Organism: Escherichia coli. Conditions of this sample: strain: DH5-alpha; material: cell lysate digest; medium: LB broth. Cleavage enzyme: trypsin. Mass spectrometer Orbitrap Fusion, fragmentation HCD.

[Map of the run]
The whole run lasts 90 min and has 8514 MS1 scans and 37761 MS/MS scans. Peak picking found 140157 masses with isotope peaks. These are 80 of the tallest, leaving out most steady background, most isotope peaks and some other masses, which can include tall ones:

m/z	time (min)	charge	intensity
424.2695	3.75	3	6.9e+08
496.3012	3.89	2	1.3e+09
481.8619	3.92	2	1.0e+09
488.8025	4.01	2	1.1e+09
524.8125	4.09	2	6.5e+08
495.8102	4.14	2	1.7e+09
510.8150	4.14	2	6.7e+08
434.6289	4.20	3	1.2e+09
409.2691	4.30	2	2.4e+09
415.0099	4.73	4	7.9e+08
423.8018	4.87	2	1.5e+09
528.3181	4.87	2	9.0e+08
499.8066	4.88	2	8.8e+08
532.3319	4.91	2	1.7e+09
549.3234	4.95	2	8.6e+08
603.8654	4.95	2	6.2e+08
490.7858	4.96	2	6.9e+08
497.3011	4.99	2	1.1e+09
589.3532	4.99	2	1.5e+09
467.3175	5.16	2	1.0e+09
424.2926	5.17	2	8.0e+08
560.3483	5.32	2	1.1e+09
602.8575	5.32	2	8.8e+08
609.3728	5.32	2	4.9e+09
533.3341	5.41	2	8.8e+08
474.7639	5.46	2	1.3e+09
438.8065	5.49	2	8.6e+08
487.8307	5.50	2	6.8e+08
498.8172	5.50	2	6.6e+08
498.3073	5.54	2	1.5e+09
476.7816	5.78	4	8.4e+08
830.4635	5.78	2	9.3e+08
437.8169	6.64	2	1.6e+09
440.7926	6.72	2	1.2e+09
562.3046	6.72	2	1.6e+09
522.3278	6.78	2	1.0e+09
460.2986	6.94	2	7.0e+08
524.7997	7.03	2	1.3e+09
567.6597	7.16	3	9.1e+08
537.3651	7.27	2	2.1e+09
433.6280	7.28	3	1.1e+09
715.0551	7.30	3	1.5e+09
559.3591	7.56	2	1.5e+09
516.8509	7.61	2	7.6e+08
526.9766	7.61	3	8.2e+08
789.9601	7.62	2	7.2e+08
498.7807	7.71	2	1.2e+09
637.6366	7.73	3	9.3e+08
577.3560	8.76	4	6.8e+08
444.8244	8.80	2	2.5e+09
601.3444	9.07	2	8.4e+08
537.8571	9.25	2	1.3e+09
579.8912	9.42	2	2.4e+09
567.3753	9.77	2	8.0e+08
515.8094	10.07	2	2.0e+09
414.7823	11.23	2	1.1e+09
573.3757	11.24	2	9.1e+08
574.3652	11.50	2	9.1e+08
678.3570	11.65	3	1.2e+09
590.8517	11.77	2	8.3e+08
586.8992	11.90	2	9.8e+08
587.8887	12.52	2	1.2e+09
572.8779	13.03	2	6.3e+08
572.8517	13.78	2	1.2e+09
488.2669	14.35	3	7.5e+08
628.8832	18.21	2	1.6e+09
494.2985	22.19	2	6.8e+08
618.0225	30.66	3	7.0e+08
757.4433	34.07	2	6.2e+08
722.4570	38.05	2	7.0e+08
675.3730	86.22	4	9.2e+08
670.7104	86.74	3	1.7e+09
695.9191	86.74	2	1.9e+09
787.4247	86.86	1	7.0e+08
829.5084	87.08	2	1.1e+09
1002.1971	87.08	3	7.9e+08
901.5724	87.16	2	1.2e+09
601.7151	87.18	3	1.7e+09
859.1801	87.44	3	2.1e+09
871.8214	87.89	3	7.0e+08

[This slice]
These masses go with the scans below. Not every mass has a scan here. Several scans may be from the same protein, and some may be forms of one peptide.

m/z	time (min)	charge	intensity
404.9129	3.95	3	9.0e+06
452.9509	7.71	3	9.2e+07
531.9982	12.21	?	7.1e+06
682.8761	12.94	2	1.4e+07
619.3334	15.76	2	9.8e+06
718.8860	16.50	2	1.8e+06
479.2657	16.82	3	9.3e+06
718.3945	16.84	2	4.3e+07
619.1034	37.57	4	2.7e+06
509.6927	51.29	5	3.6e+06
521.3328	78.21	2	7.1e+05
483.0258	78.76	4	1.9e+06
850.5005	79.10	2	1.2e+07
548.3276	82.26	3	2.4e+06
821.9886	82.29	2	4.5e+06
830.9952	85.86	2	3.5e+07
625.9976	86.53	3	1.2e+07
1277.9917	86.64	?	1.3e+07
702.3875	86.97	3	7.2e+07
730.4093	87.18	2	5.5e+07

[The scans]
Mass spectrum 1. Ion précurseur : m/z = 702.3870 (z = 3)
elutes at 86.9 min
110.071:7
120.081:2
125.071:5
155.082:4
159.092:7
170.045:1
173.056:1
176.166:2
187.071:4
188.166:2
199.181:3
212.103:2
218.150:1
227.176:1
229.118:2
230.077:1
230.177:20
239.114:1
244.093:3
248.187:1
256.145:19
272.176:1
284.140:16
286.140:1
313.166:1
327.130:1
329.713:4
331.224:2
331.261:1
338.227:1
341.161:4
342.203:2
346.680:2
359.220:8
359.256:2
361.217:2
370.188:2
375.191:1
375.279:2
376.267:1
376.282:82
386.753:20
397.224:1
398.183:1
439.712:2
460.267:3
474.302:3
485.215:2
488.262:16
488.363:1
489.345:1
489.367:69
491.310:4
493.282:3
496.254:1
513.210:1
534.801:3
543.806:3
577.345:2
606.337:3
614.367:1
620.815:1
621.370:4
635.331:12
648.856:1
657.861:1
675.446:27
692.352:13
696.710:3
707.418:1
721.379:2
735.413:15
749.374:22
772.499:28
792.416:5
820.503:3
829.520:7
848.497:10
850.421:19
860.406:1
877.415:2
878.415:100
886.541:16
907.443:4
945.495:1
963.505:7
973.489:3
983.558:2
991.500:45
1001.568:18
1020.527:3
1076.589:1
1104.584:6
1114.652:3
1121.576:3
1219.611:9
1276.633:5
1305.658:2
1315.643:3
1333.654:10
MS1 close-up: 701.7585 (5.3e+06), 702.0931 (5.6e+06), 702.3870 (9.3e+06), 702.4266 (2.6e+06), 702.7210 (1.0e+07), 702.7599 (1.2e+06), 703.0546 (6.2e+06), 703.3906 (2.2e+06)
Interpretation: [TMT6plex]-EEFGGELIDGGPWLK[TMT6plex] - confident, 99%
Protein: Isocitrate dehydrogenase [NADP] (icd, P08200)
Fragment annotation: 120.081 = imm F | 155.082 = int(GP) | 159.092 = imm W | 173.056 = int(DG) | 187.071 = int(GE) | 199.181 = int(LI-CO) | 212.103 = int(GGP) | 227.176 = int(LI) | 229.118 = int(ID) | 230.077 = int(DGG) | 244.093 = int(GGE) | 256.145 = int(PW-CO) | 284.140 = int(PW) | 286.140 = int(IDG) | 327.130 = int(DGGP) | 329.713 = y3-NH3^2+ | 331.224 = a1 | 338.227 = y3^2+ | 341.161 = int(GPW) | 342.203 = int(LID) | 359.220 = b1 | 359.256 = y1-NH3 | 376.282 = y1 | 386.753 = y4^2+ | 397.224 = int(PWL) | 398.183 = int(GGPW) | 460.267 = a2 | 488.262 = b2 | 489.367 = y2 | 614.367 = y9^2+ | 635.331 = b3 | 675.446 = y3 | 692.352 = b4 | 696.710 = precursor-NH3^3+ | 721.379 = a5 | 749.374 = b5 | 772.499 = y4 | 829.520 = y5 | 850.421 = a6 | 860.406 = b6-H2O | 878.415 = b6 | 886.541 = y6 | 963.505 = a7 | 973.489 = b7-H2O | 983.558 = y7-H2O | 991.500 = b7 | 1001.568 = y7 | 1076.589 = a8 | 1104.584 = b8 | 1114.652 = y8 | 1219.611 = b9 | 1276.633 = b10 | 1305.658 = a11 | 1315.643 = b11-H2O | 1333.654 = b11

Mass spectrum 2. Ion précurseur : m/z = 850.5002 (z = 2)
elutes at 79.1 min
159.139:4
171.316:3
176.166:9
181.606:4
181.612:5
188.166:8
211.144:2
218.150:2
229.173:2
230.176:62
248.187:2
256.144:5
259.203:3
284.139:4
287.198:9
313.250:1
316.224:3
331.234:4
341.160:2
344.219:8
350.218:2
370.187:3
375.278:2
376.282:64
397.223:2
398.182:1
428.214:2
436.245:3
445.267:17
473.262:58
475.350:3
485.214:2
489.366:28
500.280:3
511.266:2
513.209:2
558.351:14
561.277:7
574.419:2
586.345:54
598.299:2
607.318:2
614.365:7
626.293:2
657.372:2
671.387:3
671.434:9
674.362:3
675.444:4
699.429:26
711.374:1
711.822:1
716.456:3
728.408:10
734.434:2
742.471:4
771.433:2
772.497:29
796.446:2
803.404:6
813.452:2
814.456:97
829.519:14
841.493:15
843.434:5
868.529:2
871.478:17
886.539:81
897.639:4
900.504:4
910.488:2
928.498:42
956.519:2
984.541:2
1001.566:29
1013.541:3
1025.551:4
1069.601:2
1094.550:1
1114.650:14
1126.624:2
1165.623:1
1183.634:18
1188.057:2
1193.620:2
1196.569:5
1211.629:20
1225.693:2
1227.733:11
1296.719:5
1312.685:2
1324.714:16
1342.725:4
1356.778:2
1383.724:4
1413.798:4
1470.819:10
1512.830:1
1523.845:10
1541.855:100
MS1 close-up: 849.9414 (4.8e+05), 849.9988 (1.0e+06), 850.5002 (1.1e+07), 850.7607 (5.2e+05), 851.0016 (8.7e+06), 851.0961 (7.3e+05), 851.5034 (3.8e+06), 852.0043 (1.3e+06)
Against scan 1, this peptide measures about 405.15 Da lighter. Shared peaks include that scan's y2, y3, y4, y5, y6, y7, y8 and y9^2+. Moved by the same mass: scan 1's b4 to 287.198 (b1 here), b5 to 344.219 (b2 here), b6 to 473.262 (b3 here), b7 to 586.345 (b4 here), b8 to 699.429 (b5 here).
Interpretation: [TMT6plex]-GGELIDGGPWLK[TMT6plex] - confident, 99%
Protein: Isocitrate dehydrogenase [NADP] (icd, P08200)
Fragment annotation: 256.144 = int(PW-CO) | 259.203 = a1 | 284.139 = int(PW) | 287.198 = b1 | 316.224 = a2 | 341.160 = int(GPW) | 344.219 = b2 | 376.282 = y1 | 397.223 = int(PWL) | 398.182 = int(GGPW) | 445.267 = a3 | 473.262 = b3 | 489.366 = y2 | 558.351 = a4 | 586.345 = b4 | 614.365 = y9^2+ | 671.434 = a5 | 675.444 = y3 | 699.429 = b5 | 772.497 = y4 | 796.446 = b6-H2O | 814.456 = b6 | 829.519 = y5 | 841.493 = precursor-H2O^2+ | 871.478 = b7 | 886.539 = y6 | 900.504 = a8 | 910.488 = b8-H2O | 928.498 = b8 | 984.541 = y7-NH3 | 1001.566 = y7 | 1025.551 = b9 | 1114.650 = y8 | 1183.634 = a10 | 1193.620 = b10-H2O | 1211.629 = b10 | 1227.733 = y9 | 1296.719 = a11 | 1324.714 = b11 | 1356.778 = y10 | 1413.798 = y11

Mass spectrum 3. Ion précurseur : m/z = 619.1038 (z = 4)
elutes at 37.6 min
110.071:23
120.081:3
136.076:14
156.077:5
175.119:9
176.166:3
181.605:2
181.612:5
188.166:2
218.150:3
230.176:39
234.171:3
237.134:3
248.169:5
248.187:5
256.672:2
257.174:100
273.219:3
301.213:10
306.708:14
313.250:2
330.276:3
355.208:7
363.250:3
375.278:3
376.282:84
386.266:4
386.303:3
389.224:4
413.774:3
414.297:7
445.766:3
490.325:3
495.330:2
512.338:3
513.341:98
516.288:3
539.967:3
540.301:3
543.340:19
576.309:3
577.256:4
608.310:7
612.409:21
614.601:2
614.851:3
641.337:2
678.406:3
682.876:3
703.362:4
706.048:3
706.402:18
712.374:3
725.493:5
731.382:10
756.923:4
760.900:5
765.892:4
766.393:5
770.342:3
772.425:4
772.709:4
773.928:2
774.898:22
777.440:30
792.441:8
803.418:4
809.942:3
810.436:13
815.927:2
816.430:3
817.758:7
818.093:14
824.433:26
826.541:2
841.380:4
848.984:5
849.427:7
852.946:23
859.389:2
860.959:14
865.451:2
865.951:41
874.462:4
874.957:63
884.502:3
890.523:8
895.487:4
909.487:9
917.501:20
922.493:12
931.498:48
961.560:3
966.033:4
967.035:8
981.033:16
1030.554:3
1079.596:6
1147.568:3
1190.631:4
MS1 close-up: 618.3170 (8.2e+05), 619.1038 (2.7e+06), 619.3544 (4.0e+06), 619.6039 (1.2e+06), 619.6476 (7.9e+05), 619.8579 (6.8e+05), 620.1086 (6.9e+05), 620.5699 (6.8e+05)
Interpretation: [TMT6plex]-AIEYAIANDRDSVTLVHK[TMT6plex] - confident, 99%
Protein: Isocitrate dehydrogenase [NADP] (icd, P08200)
Fragment annotation: 110.071 = imm H | 136.076 = imm Y | 237.134 = int(VH) | 257.174 = y2^2+ | 273.219 = a1 | 301.213 = b1 | 306.708 = y3^2+ | 363.250 = y4^2+ | 376.282 = y1 | 386.303 = a2 | 413.774 = y5^2+ | 414.297 = b2 | 495.330 = y2-H2O | 513.341 = y2 | 543.340 = b3 | 612.409 = y3 | 614.601 = precursor-H2O^4+ | 614.851 = precursor-NH3^4+ | 678.406 = a4 | 706.402 = b4 | 725.493 = y4 | 731.382 = b11^2+ | 756.923 = y11^2+ | 765.892 = b12-H2O^2+ | 766.393 = b12-NH3^2+ | 774.898 = b12^2+ | 777.440 = b5 | 792.441 = y12^2+ | 815.927 = b13-NH3^2+ | 816.430 = b13-NH3^2+ isotope | 824.433 = b13^2+ | 826.541 = y5 | 848.984 = y13^2+ | 865.951 = b14-H2O^2+ | 874.957 = b14^2+ | 884.502 = y14^2+ | 890.523 = b6 | 922.493 = b15-H2O^2+ | 931.498 = b15^2+ | 961.560 = b7 | 966.033 = y15^2+ | 981.033 = b16^2+ | 1030.554 = y16^2+ | 1190.631 = b9

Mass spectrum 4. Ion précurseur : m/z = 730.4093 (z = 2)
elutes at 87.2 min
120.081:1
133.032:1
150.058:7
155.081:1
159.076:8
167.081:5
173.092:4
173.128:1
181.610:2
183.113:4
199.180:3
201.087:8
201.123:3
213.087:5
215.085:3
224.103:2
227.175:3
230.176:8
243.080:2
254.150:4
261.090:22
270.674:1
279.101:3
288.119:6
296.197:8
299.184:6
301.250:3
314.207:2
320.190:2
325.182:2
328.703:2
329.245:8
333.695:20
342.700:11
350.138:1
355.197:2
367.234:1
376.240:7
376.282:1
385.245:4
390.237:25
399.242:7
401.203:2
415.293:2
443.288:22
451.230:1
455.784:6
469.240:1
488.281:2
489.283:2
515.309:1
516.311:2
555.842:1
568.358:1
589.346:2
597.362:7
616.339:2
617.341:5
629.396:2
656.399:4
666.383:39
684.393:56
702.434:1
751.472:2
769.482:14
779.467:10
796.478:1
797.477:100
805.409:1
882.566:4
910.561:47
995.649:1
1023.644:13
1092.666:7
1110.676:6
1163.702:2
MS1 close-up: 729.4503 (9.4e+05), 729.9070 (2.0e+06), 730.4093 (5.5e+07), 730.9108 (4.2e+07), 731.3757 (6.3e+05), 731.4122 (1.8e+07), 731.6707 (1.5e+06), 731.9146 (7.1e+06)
Interpretation: [TMT6plex]-VNPGSIILSAEM - confident, 99%
Protein: Isocitrate dehydrogenase [NADP] (icd, P08200)
Fragment annotation: 150.058 = y1 | 155.081 = int(PG) | 159.076 = int(SA) | 173.092 = int(AE-CO) | 173.128 = int(SI-CO) | 183.113 = int(SI-H2O) | 199.180 = int(II-CO) | 201.087 = int(AE) | 201.123 = int(SI) | 227.175 = int(II) | 261.090 = y2-H2O | 279.101 = y2 | 288.119 = int(SAE) | 296.197 = int(SII-H2O) | 301.250 = a1 | 314.207 = int(SII) | 329.245 = b1 | 350.138 = y3 | 355.197 = int(PGSI) | 385.245 = int(ILSA) | 401.203 = int(LSAE) | 415.293 = a2 | 443.288 = b2 | 597.362 = b4 | 656.399 = a5 | 666.383 = b5-H2O | 684.393 = b5 | 769.482 = a6 | 779.467 = b6-H2O | 797.477 = b6 | 882.566 = a7 | 910.561 = b7 | 995.649 = a8 | 1023.644 = b8 | 1092.666 = b9-H2O | 1110.676 = b9 | 1163.702 = b10-H2O

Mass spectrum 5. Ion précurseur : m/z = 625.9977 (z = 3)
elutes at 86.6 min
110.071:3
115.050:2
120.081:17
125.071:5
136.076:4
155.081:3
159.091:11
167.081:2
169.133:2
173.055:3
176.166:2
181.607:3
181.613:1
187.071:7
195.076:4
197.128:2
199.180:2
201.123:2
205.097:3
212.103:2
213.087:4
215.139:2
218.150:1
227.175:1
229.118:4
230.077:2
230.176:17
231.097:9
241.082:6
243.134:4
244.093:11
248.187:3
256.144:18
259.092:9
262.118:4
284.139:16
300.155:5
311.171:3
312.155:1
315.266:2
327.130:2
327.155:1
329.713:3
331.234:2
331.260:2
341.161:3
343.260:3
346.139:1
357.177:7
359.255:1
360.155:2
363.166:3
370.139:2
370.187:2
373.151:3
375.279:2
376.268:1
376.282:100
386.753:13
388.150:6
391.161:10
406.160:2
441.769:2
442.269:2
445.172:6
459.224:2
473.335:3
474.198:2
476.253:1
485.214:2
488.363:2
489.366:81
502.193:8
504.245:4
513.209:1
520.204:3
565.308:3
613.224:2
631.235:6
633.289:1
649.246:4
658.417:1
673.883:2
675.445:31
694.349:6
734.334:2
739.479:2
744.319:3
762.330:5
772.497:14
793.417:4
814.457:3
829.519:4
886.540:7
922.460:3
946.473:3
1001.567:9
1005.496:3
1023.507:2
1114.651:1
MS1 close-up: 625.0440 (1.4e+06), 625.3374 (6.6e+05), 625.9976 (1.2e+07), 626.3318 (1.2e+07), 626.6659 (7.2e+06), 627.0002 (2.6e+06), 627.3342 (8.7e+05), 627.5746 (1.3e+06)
Against scan 1, the neutral mass is about 229.17 Da lighter. The peaks in common include scan 1's y2, y3, y4, y4^2+, y5, y6, y7 and y8. Moved by the same mass: that scan's b2 to 259.092, b3 to 406.160, b5 to 520.204, b6 to 649.246, b7 to 762.330.
Interpretation: EEFGGELIDGGPWLK[TMT6plex] - confident, 99%
Protein: Isocitrate dehydrogenase [NADP] (icd, P08200)
Fragment annotation: 115.050 = int(GG) | 120.081 = imm F | 155.081 = int(GP) | 159.091 = imm W | 173.055 = int(DG) | 187.071 = int(GE) | 199.180 = int(LI-CO) | 201.123 = int(ID-CO) | 205.097 = int(FG) | 212.103 = int(GGP) | 215.139 = int(EL-CO) | 227.175 = int(LI) | 229.118 = int(ID) | 230.077 = int(DGG) | 231.097 = a2 | 241.082 = b2-H2O | 243.134 = int(EL) | 244.093 = int(GGE) | 256.144 = int(PW-CO) | 259.092 = b2 | 262.118 = int(FGG) | 284.139 = int(PW) | 300.155 = int(GEL) | 327.130 = int(DGGP) | 329.713 = y3-NH3^2+ | 341.161 = int(GPW) | 357.177 = int(GGEL) | 359.255 = y1-NH3 | 376.282 = y1 | 386.753 = y4^2+ | 388.150 = b3-H2O | 391.161 = int(EFGG) | 406.160 = b3 | 445.172 = b4-H2O | 489.366 = y2 | 502.193 = b5-H2O | 520.204 = b5 | 631.235 = b6-H2O | 649.246 = b6 | 658.417 = y3-NH3 | 675.445 = y3 | 734.334 = a7 | 744.319 = b7-H2O | 762.330 = b7 | 772.497 = y4 | 829.519 = y5 | 886.540 = y6 | 1001.567 = y7 | 1114.651 = y8

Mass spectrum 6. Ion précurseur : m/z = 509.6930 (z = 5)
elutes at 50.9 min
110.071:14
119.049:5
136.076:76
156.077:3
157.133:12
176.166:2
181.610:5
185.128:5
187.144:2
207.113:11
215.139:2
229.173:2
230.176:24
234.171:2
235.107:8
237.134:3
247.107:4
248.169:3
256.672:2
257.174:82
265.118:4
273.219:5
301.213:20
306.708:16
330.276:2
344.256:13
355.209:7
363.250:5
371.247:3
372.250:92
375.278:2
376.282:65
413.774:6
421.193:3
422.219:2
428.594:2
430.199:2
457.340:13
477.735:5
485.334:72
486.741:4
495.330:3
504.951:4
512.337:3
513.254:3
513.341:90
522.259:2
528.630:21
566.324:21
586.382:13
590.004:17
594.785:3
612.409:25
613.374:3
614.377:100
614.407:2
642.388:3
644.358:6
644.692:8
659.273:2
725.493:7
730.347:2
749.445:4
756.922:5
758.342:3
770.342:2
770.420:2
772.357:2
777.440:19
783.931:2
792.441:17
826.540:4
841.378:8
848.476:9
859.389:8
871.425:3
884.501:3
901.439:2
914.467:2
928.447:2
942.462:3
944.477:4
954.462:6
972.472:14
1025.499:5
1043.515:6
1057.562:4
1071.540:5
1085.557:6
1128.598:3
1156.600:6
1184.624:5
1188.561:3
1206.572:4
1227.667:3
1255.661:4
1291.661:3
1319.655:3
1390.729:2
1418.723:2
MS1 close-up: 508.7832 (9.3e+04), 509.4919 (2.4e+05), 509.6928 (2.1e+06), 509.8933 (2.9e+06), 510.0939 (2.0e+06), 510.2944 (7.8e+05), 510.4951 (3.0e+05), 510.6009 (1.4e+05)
Compared with scan 3, this peptide measures about 71.04 Da heavier. Recurring here: scan 3's y3^2+, y4, y4^2+, y5, y5^2+, y11^2+, y12^2+ and y14^2+. Shifted by that mass: that scan's b2 to 485.334 (b3 here), b3 to 614.377 (b4 here), b4 to 777.440 (b5 here), b5 to 848.476 (b6 here).
Interpretation: [TMT6plex]-AAIEYAIANDRDSVTLVHK[TMT6plex] - confident, 99%
Protein: Isocitrate dehydrogenase [NADP] (icd, P08200)
Fragment annotation: 110.071 = imm H | 136.076 = imm Y | 157.133 = int(AI-CO) | 185.128 = int(AI) | 187.144 = int(TL-CO) | 207.113 = int(YA-CO) | 215.139 = int(TL) | 235.107 = int(YA) | 237.134 = int(VH) | 257.174 = y2^2+ | 273.219 = a1 | 301.213 = b1 | 306.708 = y3^2+ | 344.256 = a2 | 363.250 = y4^2+ | 372.250 = b2 | 376.282 = y1 | 413.774 = y5^2+ | 428.594 = y9^3+ | 457.340 = a3 | 485.334 = b3 | 495.330 = y2-H2O | 504.951 = y11^3+ | 513.341 = y2 | 528.630 = y12^3+ | 566.324 = y13^3+ | 586.382 = a4 | 590.004 = y14^3+ | 612.409 = y3 | 614.377 = b4 | 642.388 = y9^2+ | 644.358 = y15^3+ | 644.692 = y15^3+ isotope | 725.493 = y4 | 749.445 = a5 | 756.922 = y11^2+ | 777.440 = b5 | 783.931 = y12-NH3^2+ | 792.441 = y12^2+ | 826.540 = y5 | 848.476 = b6 | 884.501 = y14^2+

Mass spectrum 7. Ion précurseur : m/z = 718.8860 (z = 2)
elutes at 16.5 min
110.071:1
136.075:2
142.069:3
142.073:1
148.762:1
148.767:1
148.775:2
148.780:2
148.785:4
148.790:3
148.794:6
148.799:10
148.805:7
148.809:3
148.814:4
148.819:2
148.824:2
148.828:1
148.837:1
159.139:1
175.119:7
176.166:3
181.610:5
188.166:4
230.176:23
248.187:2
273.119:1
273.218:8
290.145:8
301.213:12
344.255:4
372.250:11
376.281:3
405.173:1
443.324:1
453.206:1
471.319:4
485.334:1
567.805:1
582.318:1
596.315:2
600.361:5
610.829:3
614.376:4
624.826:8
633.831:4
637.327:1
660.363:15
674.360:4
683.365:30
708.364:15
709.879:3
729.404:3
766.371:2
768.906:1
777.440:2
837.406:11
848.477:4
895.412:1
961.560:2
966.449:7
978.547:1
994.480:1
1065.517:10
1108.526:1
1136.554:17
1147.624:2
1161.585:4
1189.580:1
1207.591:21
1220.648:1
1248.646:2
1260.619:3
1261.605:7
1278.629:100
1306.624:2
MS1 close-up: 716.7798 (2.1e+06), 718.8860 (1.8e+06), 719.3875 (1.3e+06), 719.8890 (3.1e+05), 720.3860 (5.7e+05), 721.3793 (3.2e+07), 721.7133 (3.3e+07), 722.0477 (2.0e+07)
Compared with scan 6, the neutral mass is about 1107.67 Da lighter. The peaks in common include that scan's b1, b2, b3, b4, b5 and b6.
Interpretation: [TMT6plex]-AAIEYAIAN[Deamidated]DR - confident, 99%
Protein: Isocitrate dehydrogenase [NADP] (icd, P08200)
Fragment annotation: 136.075 = imm Y | 175.119 = y1 | 273.119 = y2-NH3 | 290.145 = y2 | 301.213 = b1 | 344.255 = a2 | 372.250 = b2 | 405.173 = y3 | 485.334 = b3 | 614.376 = b4 | 709.879 = precursor-H2O^2+ | 777.440 = b5 | 848.477 = b6 | 961.560 = b7 | 1065.517 = y9 | 1136.554 = y10 | 1147.624 = b9

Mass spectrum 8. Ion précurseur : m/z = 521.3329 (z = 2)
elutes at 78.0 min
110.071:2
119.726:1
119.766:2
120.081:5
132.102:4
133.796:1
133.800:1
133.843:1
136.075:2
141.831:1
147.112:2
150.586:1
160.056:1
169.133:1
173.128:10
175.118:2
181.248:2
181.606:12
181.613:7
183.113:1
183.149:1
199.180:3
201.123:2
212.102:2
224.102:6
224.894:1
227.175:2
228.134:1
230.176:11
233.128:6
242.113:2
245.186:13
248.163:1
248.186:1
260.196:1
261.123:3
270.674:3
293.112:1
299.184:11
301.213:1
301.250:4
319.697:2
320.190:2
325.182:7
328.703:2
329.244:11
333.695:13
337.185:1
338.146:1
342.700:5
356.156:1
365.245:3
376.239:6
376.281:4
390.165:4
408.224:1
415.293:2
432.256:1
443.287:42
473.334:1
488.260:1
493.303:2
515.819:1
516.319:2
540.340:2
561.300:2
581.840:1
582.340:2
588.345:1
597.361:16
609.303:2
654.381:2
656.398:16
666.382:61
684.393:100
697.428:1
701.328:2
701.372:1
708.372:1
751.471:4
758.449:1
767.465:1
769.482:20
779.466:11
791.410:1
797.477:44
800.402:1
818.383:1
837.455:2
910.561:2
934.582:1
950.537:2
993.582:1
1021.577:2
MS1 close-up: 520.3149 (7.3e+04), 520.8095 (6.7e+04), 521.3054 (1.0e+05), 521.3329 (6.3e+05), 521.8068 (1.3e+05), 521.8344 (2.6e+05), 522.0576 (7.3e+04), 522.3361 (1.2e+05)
Compared with scan 4, the neutral mass is about 418.15 Da lighter. Recurring here: scan 4's b1, b2, b4, b5, b6 and b7.
Interpretation: [TMT6plex]-VNPGSIIL - confident, 99%
Protein: Isocitrate dehydrogenase [NADP] (icd, P08200)
Fragment annotation: 132.102 = y1 | 173.128 = int(SI-CO) | 183.113 = int(SI-H2O) | 201.123 = int(SI) | 212.102 = int(NP) | 227.175 = y2-H2O | 245.186 = y2 | 301.250 = a1 | 329.244 = b1 | 356.156 = int(NPGS) | 415.293 = a2 | 443.287 = b2 | 540.340 = b3 | 597.361 = b4 | 656.398 = a5 | 666.382 = b5-H2O | 684.393 = b5 | 769.482 = a6 | 779.466 = b6-H2O | 797.477 = b6 | 910.561 = b7

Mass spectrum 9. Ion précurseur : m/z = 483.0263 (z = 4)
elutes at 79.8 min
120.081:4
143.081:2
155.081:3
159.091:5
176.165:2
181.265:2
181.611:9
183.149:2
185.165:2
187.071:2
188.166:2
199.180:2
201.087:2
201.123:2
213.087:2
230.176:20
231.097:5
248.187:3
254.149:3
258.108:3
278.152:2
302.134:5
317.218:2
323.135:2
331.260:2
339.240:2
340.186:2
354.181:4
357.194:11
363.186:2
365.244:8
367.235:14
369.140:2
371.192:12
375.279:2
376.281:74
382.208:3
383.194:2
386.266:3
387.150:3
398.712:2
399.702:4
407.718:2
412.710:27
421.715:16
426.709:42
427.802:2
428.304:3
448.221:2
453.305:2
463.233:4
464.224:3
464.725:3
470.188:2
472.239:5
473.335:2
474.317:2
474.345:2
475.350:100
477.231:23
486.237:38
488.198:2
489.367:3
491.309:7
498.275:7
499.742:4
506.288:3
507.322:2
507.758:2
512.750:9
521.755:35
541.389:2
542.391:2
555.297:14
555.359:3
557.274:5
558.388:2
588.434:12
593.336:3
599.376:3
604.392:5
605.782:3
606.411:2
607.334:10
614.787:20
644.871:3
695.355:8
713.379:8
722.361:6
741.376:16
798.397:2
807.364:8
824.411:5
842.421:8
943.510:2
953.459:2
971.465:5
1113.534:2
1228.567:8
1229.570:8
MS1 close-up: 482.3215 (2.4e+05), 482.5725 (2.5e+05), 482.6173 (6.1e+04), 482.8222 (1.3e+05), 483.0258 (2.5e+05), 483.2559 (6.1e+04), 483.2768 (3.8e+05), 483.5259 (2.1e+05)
Interpretation: [TMT6plex]-HMGWTEAADLIVK[TMT6plex] - confident, 99%
Protein: Isocitrate dehydrogenase [NADP] (icd, P08200)
Fragment annotation: 143.081 = int(AA) | 159.091 = imm W | 187.071 = int(AD) | 201.087 = int(EA) | 213.087 = int(TE-H2O) | 231.097 = int(TE) | 258.108 = int(AAD) | 278.152 = b3^2+ | 302.134 = int(TEA) | 339.240 = a1 | 367.235 = b1 | 371.192 = b4^2+ | 376.281 = y1 | 387.150 = int(EAAD) | 412.710 = b5-H2O^2+ | 421.715 = b5^2+ | 475.350 = y2 | 477.231 = b6-H2O^2+ | 486.237 = b6^2+ | 498.275 = b2 | 512.750 = b7-H2O^2+ | 521.755 = b7^2+ | 555.297 = b3 | 557.274 = b8^2+ | 588.434 = y3 | 605.782 = b9-H2O^2+ | 614.787 = b9^2+ | 713.379 = a4 | 741.376 = b4 | 824.411 = b5-H2O | 842.421 = b5 | 953.459 = b6-H2O | 971.465 = b6 | 1113.534 = b8 | 1228.567 = b9 | 1229.570 = b9 isotope

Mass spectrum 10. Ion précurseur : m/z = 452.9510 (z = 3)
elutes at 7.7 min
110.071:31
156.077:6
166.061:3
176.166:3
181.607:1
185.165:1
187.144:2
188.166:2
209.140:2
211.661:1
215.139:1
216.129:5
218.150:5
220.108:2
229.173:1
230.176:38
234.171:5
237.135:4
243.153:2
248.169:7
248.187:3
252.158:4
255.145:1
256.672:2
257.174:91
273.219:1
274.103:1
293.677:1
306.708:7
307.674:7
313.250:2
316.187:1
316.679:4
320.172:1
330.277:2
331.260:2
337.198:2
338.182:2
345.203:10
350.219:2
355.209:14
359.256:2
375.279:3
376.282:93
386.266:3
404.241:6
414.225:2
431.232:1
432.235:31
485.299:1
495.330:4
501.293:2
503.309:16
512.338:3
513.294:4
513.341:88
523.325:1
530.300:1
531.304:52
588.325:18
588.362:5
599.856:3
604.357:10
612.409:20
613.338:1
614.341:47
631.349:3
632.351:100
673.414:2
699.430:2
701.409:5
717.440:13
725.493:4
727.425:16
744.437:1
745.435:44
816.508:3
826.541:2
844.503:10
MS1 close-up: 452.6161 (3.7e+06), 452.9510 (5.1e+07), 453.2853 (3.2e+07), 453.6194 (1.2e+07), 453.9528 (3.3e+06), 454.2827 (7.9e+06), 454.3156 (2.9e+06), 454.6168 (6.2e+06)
Against scan 3, the neutral mass is about 1116.55 Da lighter. The peaks in common include that scan's y1, y2, y2^2+, y3, y3^2+, y4 and y5.
Interpretation: [TMT6plex]-DSVTLVHK[TMT6plex] - confident, 99%
Protein: Isocitrate dehydrogenase [NADP] (icd, P08200)
Fragment annotation: 110.071 = imm H | 257.174 = y2^2+ | 306.708 = y3^2+ | 345.203 = b1 | 359.256 = y1-NH3 | 376.282 = y1 | 404.241 = a2 | 414.225 = b2-H2O | 432.235 = b2 | 495.330 = y2-H2O | 503.309 = a3 | 513.294 = b3-H2O | 513.341 = y2 | 531.304 = b3 | 604.357 = a4 | 612.409 = y3 | 614.341 = b4-H2O | 632.351 = b4 | 717.440 = a5 | 725.493 = y4 | 727.425 = b5-H2O | 745.435 = b5 | 816.508 = a6 | 826.541 = y5 | 844.503 = b6

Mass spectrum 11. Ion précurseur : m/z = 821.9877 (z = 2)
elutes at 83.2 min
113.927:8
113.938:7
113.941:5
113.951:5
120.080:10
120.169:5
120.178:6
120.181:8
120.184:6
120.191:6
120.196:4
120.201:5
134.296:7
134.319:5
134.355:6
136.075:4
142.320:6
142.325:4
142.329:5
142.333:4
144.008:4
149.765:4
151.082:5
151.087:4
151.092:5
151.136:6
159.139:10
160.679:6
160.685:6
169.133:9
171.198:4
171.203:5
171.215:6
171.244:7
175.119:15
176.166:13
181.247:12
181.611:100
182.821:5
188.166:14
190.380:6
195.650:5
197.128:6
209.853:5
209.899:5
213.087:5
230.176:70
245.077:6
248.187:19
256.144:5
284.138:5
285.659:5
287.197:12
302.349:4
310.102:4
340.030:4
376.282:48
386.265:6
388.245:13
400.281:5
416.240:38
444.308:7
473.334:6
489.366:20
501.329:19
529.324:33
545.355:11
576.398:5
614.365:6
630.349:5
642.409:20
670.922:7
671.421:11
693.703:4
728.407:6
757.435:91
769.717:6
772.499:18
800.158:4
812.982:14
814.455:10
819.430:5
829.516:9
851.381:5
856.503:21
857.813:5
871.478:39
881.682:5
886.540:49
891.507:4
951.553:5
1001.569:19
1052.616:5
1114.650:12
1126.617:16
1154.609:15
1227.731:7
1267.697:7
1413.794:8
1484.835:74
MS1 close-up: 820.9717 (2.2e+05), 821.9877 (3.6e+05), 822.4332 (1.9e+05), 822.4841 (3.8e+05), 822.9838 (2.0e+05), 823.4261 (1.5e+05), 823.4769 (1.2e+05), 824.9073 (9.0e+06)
Relative to scan 2, this peptide measures about 57.02 Da lighter. The peaks in common include scan 2's y2, y4, y5, y6, y7, y8, y9 and y9^2+. Moved by the same mass: scan 2's b3 to 416.240 (b2 here), b4 to 529.324 (b3 here), b5 to 642.409 (b4 here), b6 to 757.435 (b5 here), b7 to 814.455 (b6 here).
Interpretation: [TMT6plex]-GELIDGGPWLK[TMT6plex] - confident, 99%
Protein: Isocitrate dehydrogenase [NADP] (icd, P08200)
Fragment annotation: 287.197 = b1 | 376.282 = y1 | 388.245 = a2 | 416.240 = b2 | 489.366 = y2 | 501.329 = a3 | 529.324 = b3 | 614.365 = y9^2+ | 642.409 = b4 | 757.435 = b5 | 772.499 = y4 | 812.982 = precursor-H2O^2+ | 814.455 = b6 | 829.516 = y5 | 871.478 = b7 | 886.540 = y6 | 1001.569 = y7 | 1114.650 = y8 | 1126.617 = a9 | 1154.609 = b9 | 1227.731 = y9 | 1267.697 = b10

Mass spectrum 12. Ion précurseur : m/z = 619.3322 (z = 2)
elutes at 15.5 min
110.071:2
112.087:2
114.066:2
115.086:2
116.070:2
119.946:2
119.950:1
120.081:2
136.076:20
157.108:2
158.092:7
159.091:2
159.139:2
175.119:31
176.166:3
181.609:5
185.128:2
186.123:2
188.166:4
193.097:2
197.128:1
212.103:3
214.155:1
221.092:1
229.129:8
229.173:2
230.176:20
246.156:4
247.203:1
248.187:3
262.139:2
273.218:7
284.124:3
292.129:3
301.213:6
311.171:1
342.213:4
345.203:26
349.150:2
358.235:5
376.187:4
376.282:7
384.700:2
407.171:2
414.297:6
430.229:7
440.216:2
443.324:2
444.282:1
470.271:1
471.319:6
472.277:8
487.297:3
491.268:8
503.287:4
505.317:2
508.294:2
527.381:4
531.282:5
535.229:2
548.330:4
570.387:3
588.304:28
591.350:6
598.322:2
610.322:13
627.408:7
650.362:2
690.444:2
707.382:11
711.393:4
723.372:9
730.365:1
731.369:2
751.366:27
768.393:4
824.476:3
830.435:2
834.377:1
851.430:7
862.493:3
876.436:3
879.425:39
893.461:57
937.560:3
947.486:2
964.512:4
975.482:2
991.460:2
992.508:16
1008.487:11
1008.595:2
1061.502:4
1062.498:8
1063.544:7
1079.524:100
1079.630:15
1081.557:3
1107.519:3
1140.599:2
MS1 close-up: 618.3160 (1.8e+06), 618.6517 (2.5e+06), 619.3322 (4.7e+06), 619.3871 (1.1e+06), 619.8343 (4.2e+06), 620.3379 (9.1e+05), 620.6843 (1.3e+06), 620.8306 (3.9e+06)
Interpretation: [TMT6plex]-DWGYQLAR - confident, 99%
Protein: Isocitrate dehydrogenase [NADP] (icd, P08200)
Fragment annotation: 112.087 = imm R-NH3 | 136.076 = imm Y | 157.108 = y1-H2O | 158.092 = y1-NH3 | 159.091 = imm W | 175.119 = y1 | 185.128 = int(LA) | 193.097 = int(GY-CO) | 221.092 = int(GY) | 229.129 = y2-NH3 | 246.156 = y2 | 292.129 = int(YQ) | 342.213 = y3-NH3 | 345.203 = b1 | 349.150 = int(GYQ) | 407.171 = int(WGY) | 470.271 = y4-NH3 | 487.297 = y4 | 503.287 = a2 | 531.282 = b2 | 535.229 = int(WGYQ) | 588.304 = b3 | 610.322 = precursor-H2O^2+ | 650.362 = y5 | 707.382 = y6 | 723.372 = a4 | 751.366 = b4 | 851.430 = a5 | 876.436 = y7-NH3 | 879.425 = b5 | 893.461 = y7 | 964.512 = a6 | 975.482 = b6-NH3 | 992.508 = b6 | 1063.544 = b7

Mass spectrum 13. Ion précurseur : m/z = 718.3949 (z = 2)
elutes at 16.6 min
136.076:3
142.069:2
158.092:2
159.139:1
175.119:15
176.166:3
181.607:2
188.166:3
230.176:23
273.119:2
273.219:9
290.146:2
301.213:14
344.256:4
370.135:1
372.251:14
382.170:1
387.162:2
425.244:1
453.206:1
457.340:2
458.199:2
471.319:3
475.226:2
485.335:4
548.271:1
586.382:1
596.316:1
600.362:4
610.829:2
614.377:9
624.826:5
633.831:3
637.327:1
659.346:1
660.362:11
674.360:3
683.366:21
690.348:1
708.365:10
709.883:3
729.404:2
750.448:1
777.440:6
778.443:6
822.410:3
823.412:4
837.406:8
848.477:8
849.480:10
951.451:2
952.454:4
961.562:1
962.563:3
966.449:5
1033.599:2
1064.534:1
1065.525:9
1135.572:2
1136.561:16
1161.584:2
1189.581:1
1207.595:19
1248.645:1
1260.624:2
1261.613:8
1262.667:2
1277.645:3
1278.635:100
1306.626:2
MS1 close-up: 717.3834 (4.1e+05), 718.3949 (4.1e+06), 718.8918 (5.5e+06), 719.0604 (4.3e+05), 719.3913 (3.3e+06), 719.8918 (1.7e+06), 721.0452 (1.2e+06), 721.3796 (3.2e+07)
Compared with scan 7, the neutral mass is about 0.98 Da lighter. The peaks in common include that scan's b3, b4, b5, b6, b7, y1 and y2. Shifted by that mass: scan 7's y9 to 1064.534, y10 to 1135.572.
Interpretation: [TMT6plex]-AAIEYAIANDR - confident, 99%
Protein: Isocitrate dehydrogenase [NADP] (icd, P08200)
Fragment annotation: 136.076 = imm Y | 158.092 = y1-NH3 | 175.119 = y1 | 273.119 = y2-NH3 | 290.146 = y2 | 387.162 = y3-NH3 | 457.340 = a3 | 458.199 = y4-NH3 | 475.226 = y4 | 485.335 = b3 | 614.377 = b4 | 659.346 = y6 | 709.883 = precursor-NH3^2+ | 777.440 = b5 | 822.410 = y7 | 848.477 = b6 | 951.451 = y8 | 961.562 = b7 | 1064.534 = y9 | 1135.572 = y10

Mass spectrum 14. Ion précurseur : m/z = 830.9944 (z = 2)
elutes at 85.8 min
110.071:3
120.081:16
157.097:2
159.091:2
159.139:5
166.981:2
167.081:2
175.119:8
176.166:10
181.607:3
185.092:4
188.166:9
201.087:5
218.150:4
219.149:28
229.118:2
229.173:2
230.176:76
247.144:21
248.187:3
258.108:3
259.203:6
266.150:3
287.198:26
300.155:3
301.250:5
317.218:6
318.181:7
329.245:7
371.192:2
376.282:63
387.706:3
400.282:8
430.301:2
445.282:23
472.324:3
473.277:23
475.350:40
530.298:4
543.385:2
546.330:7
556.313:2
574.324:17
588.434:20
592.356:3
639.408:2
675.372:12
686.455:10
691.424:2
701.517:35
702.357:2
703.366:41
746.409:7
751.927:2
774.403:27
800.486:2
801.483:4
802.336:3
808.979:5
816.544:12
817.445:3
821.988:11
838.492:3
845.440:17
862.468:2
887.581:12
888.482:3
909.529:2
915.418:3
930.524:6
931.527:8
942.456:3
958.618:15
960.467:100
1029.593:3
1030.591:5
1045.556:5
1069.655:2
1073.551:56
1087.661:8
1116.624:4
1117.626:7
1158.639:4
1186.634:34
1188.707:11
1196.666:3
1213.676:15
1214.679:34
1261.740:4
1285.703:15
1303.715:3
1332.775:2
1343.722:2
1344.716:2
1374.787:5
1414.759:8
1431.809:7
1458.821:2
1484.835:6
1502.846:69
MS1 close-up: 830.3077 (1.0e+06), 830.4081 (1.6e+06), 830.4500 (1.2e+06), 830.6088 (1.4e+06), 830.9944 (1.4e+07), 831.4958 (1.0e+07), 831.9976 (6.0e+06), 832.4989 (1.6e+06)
Compared with scan 9, this peptide measures about 268.10 Da lighter. The peaks in common include scan 9's y1, y2 and y3. Shifted by that mass: scan 9's b3 to 287.198 (b1 here), b4 to 473.277 (b2 here), b5 to 574.324 (b3 here), b6 to 703.366 (b4 here), b8 to 845.440 (b6 here).
Interpretation: [TMT6plex]-GWTEAADLIVK[TMT6plex] - confident, 99%
Protein: Isocitrate dehydrogenase [NADP] (icd, P08200)
Fragment annotation: 159.091 = imm W | 201.087 = int(EA) | 229.118 = int(DL) | 258.108 = int(AAD) | 287.198 = b1 | 300.155 = int(ADL) | 371.192 = int(AADL) | 376.282 = y1 | 445.282 = a2 | 473.277 = b2 | 475.350 = y2 | 546.330 = a3 | 556.313 = b3-H2O | 574.324 = b3 | 588.434 = y3 | 675.372 = a4 | 701.517 = y4 | 703.366 = b4 | 746.409 = a5 | 774.403 = b5 | 816.544 = y5 | 817.445 = a6 | 821.988 = precursor-H2O^2+ | 845.440 = b6 | 887.581 = y6 | 942.456 = b7-H2O | 958.618 = y7 | 960.467 = b7 | 1045.556 = a8 | 1069.655 = y8-H2O | 1073.551 = b8 | 1087.661 = y8 | 1158.639 = a9 | 1186.634 = b9 | 1188.707 = y9 | 1285.703 = b10 | 1374.787 = y10

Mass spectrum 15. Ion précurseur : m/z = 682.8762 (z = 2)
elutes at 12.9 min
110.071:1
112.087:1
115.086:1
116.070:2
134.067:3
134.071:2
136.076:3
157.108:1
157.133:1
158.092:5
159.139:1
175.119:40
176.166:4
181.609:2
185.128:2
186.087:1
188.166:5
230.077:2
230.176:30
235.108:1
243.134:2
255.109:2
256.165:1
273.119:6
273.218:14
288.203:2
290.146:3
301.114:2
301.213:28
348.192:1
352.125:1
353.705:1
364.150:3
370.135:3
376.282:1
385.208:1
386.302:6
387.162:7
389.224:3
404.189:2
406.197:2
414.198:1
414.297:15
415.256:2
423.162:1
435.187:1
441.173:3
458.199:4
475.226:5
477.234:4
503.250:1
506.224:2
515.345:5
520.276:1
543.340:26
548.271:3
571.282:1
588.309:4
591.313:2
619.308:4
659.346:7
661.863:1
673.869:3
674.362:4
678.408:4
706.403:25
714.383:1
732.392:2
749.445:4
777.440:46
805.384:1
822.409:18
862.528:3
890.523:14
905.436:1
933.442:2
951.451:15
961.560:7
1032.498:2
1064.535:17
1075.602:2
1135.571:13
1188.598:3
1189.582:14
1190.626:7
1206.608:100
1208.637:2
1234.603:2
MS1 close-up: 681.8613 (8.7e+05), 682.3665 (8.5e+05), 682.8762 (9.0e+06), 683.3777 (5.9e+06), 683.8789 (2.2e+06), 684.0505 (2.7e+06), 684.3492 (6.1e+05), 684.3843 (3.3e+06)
Relative to scan 13, the neutral mass is about 71.04 Da lighter. Recurring here: scan 13's y1, y2, y4, y6, y7, y8 and y9. Shifted by that mass: that scan's b4 to 543.340 (b3 here), b5 to 706.403 (b4 here), b6 to 777.440 (b5 here), b7 to 890.523 (b6 here).
Interpretation: [TMT6plex]-AIEYAIANDR - confident, 99%
Protein: Isocitrate dehydrogenase [NADP] (icd, P08200)
Fragment annotation: 112.087 = imm R-NH3 | 136.076 = imm Y | 157.108 = y1-H2O | 157.133 = int(AI-CO) | 158.092 = y1-NH3 | 175.119 = y1 | 185.128 = int(AI) | 186.087 = int(AN) | 230.077 = int(ND) | 235.108 = int(YA) | 243.134 = int(IE) | 256.165 = int(AIA) | 273.119 = y2-NH3 | 290.146 = y2 | 301.114 = int(AND) | 348.192 = int(YAI) | 364.150 = int(EYA) | 387.162 = y3-NH3 | 404.189 = y3 | 406.197 = int(IEY) | 414.198 = int(IAND) | 458.199 = y4-NH3 | 475.226 = y4 | 477.234 = int(IEYA) | 515.345 = a3 | 543.340 = b3 | 571.282 = y5-NH3 | 588.309 = y5 | 659.346 = y6 | 673.869 = precursor-H2O^2+ | 674.362 = precursor-NH3^2+ | 706.403 = b4 | 777.440 = b5 | 805.384 = y7-NH3 | 822.409 = y7 | 862.528 = a6 | 890.523 = b6 | 933.442 = y8-H2O | 951.451 = y8 | 961.560 = b7 | 1064.535 = y9 | 1075.602 = b8 | 1190.626 = b9

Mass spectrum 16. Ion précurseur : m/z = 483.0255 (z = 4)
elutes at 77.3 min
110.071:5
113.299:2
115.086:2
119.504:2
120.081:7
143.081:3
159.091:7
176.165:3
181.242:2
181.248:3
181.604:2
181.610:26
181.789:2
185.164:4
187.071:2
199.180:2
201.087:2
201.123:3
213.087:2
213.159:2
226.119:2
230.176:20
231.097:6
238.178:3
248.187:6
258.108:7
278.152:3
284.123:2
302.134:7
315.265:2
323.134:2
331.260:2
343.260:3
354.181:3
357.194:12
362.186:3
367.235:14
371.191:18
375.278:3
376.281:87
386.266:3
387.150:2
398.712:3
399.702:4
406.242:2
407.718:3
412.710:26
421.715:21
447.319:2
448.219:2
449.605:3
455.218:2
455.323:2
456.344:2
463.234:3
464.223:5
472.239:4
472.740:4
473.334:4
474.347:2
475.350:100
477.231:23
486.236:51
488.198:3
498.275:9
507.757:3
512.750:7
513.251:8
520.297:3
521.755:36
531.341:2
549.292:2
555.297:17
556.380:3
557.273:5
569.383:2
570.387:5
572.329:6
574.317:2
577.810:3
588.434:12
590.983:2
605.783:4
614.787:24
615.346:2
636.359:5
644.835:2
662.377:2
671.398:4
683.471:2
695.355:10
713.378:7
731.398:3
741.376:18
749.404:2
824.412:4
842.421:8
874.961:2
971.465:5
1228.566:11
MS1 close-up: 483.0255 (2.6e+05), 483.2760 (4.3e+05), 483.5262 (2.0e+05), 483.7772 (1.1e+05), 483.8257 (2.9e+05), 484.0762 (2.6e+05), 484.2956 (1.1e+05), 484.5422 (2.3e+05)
The same precursor as scan 9, but 2 min earlier. Recurring here: that scan's b6^2+, b7^2+, b8^2+, b9, b9^2+, y1, y2 and y3.
Interpretation: [TMT6plex]-HMGWTEAADLIVK[TMT6plex] - confident, 99%
Protein: Isocitrate dehydrogenase [NADP] (icd, P08200)
Fragment annotation: 110.071 = imm H | 115.086 = int(AA-CO) | 143.081 = int(AA) | 159.091 = imm W | 185.164 = int(IV-CO) | 187.071 = int(AD) | 201.087 = int(EA) | 213.087 = int(TE-H2O) | 213.159 = int(IV) | 231.097 = int(TE) | 238.178 = y2^2+ | 258.108 = int(AAD) | 278.152 = b3^2+ | 302.134 = int(TEA) | 362.186 = b4-H2O^2+ | 367.235 = b1 | 371.191 = b4^2+ | 376.281 = y1 | 412.710 = b5-H2O^2+ | 421.715 = b5^2+ | 475.350 = y2 | 477.231 = b6-H2O^2+ | 486.236 = b6^2+ | 498.275 = b2 | 512.750 = b7-H2O^2+ | 513.251 = b7-H2O^2+ isotope | 521.755 = b7^2+ | 555.297 = b3 | 557.273 = b8^2+ | 588.434 = y3 | 605.783 = b9-H2O^2+ | 614.787 = b9^2+ | 713.378 = a4 | 741.376 = b4 | 824.412 = b5-H2O | 842.421 = b5 | 971.465 = b6 | 1228.566 = b9

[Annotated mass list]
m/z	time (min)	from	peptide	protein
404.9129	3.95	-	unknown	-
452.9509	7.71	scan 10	[TMT6plex]-DSVTLVHK[TMT6plex]	icd
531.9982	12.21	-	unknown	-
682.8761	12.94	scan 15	[TMT6plex]-AIEYAIANDR	icd
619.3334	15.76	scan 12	[TMT6plex]-DWGYQLAR	icd
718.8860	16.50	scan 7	[TMT6plex]-AAIEYAIAN[Deamidated]DR	icd
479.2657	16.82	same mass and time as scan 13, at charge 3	[TMT6plex]-AAIEYAIANDR	icd
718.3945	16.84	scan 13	[TMT6plex]-AAIEYAIANDR	icd
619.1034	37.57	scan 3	[TMT6plex]-AIEYAIANDRDSVTLVHK[TMT6plex]	icd
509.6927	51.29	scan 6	[TMT6plex]-AAIEYAIANDRDSVTLVHK[TMT6plex]	icd
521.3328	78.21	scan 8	[TMT6plex]-VNPGSIIL	icd
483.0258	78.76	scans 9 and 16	[TMT6plex]-HMGWTEAADLIVK[TMT6plex]	icd
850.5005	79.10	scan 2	[TMT6plex]-GGELIDGGPWLK[TMT6plex]	icd
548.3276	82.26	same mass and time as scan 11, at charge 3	[TMT6plex]-GELIDGGPWLK[TMT6plex]	icd
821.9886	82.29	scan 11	[TMT6plex]-GELIDGGPWLK[TMT6plex]	icd
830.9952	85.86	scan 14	[TMT6plex]-GWTEAADLIVK[TMT6plex]	icd
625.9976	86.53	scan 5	EEFGGELIDGGPWLK[TMT6plex]	icd
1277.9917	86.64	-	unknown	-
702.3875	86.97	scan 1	[TMT6plex]-EEFGGELIDGGPWLK[TMT6plex]	icd
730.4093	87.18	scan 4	[TMT6plex]-VNPGSIILSAEM	icd

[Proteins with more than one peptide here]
- Scans 1, 2, 3, 4, 5, 6, 7, 8, 9, 10, 11, 12, 13, 14, 15 and 16: 13 peptides of Isocitrate dehydrogenase [NADP] (icd, P08200). These scans cover residues 212-230, 243-265, 351-362 and 366-378 of its 416 residues.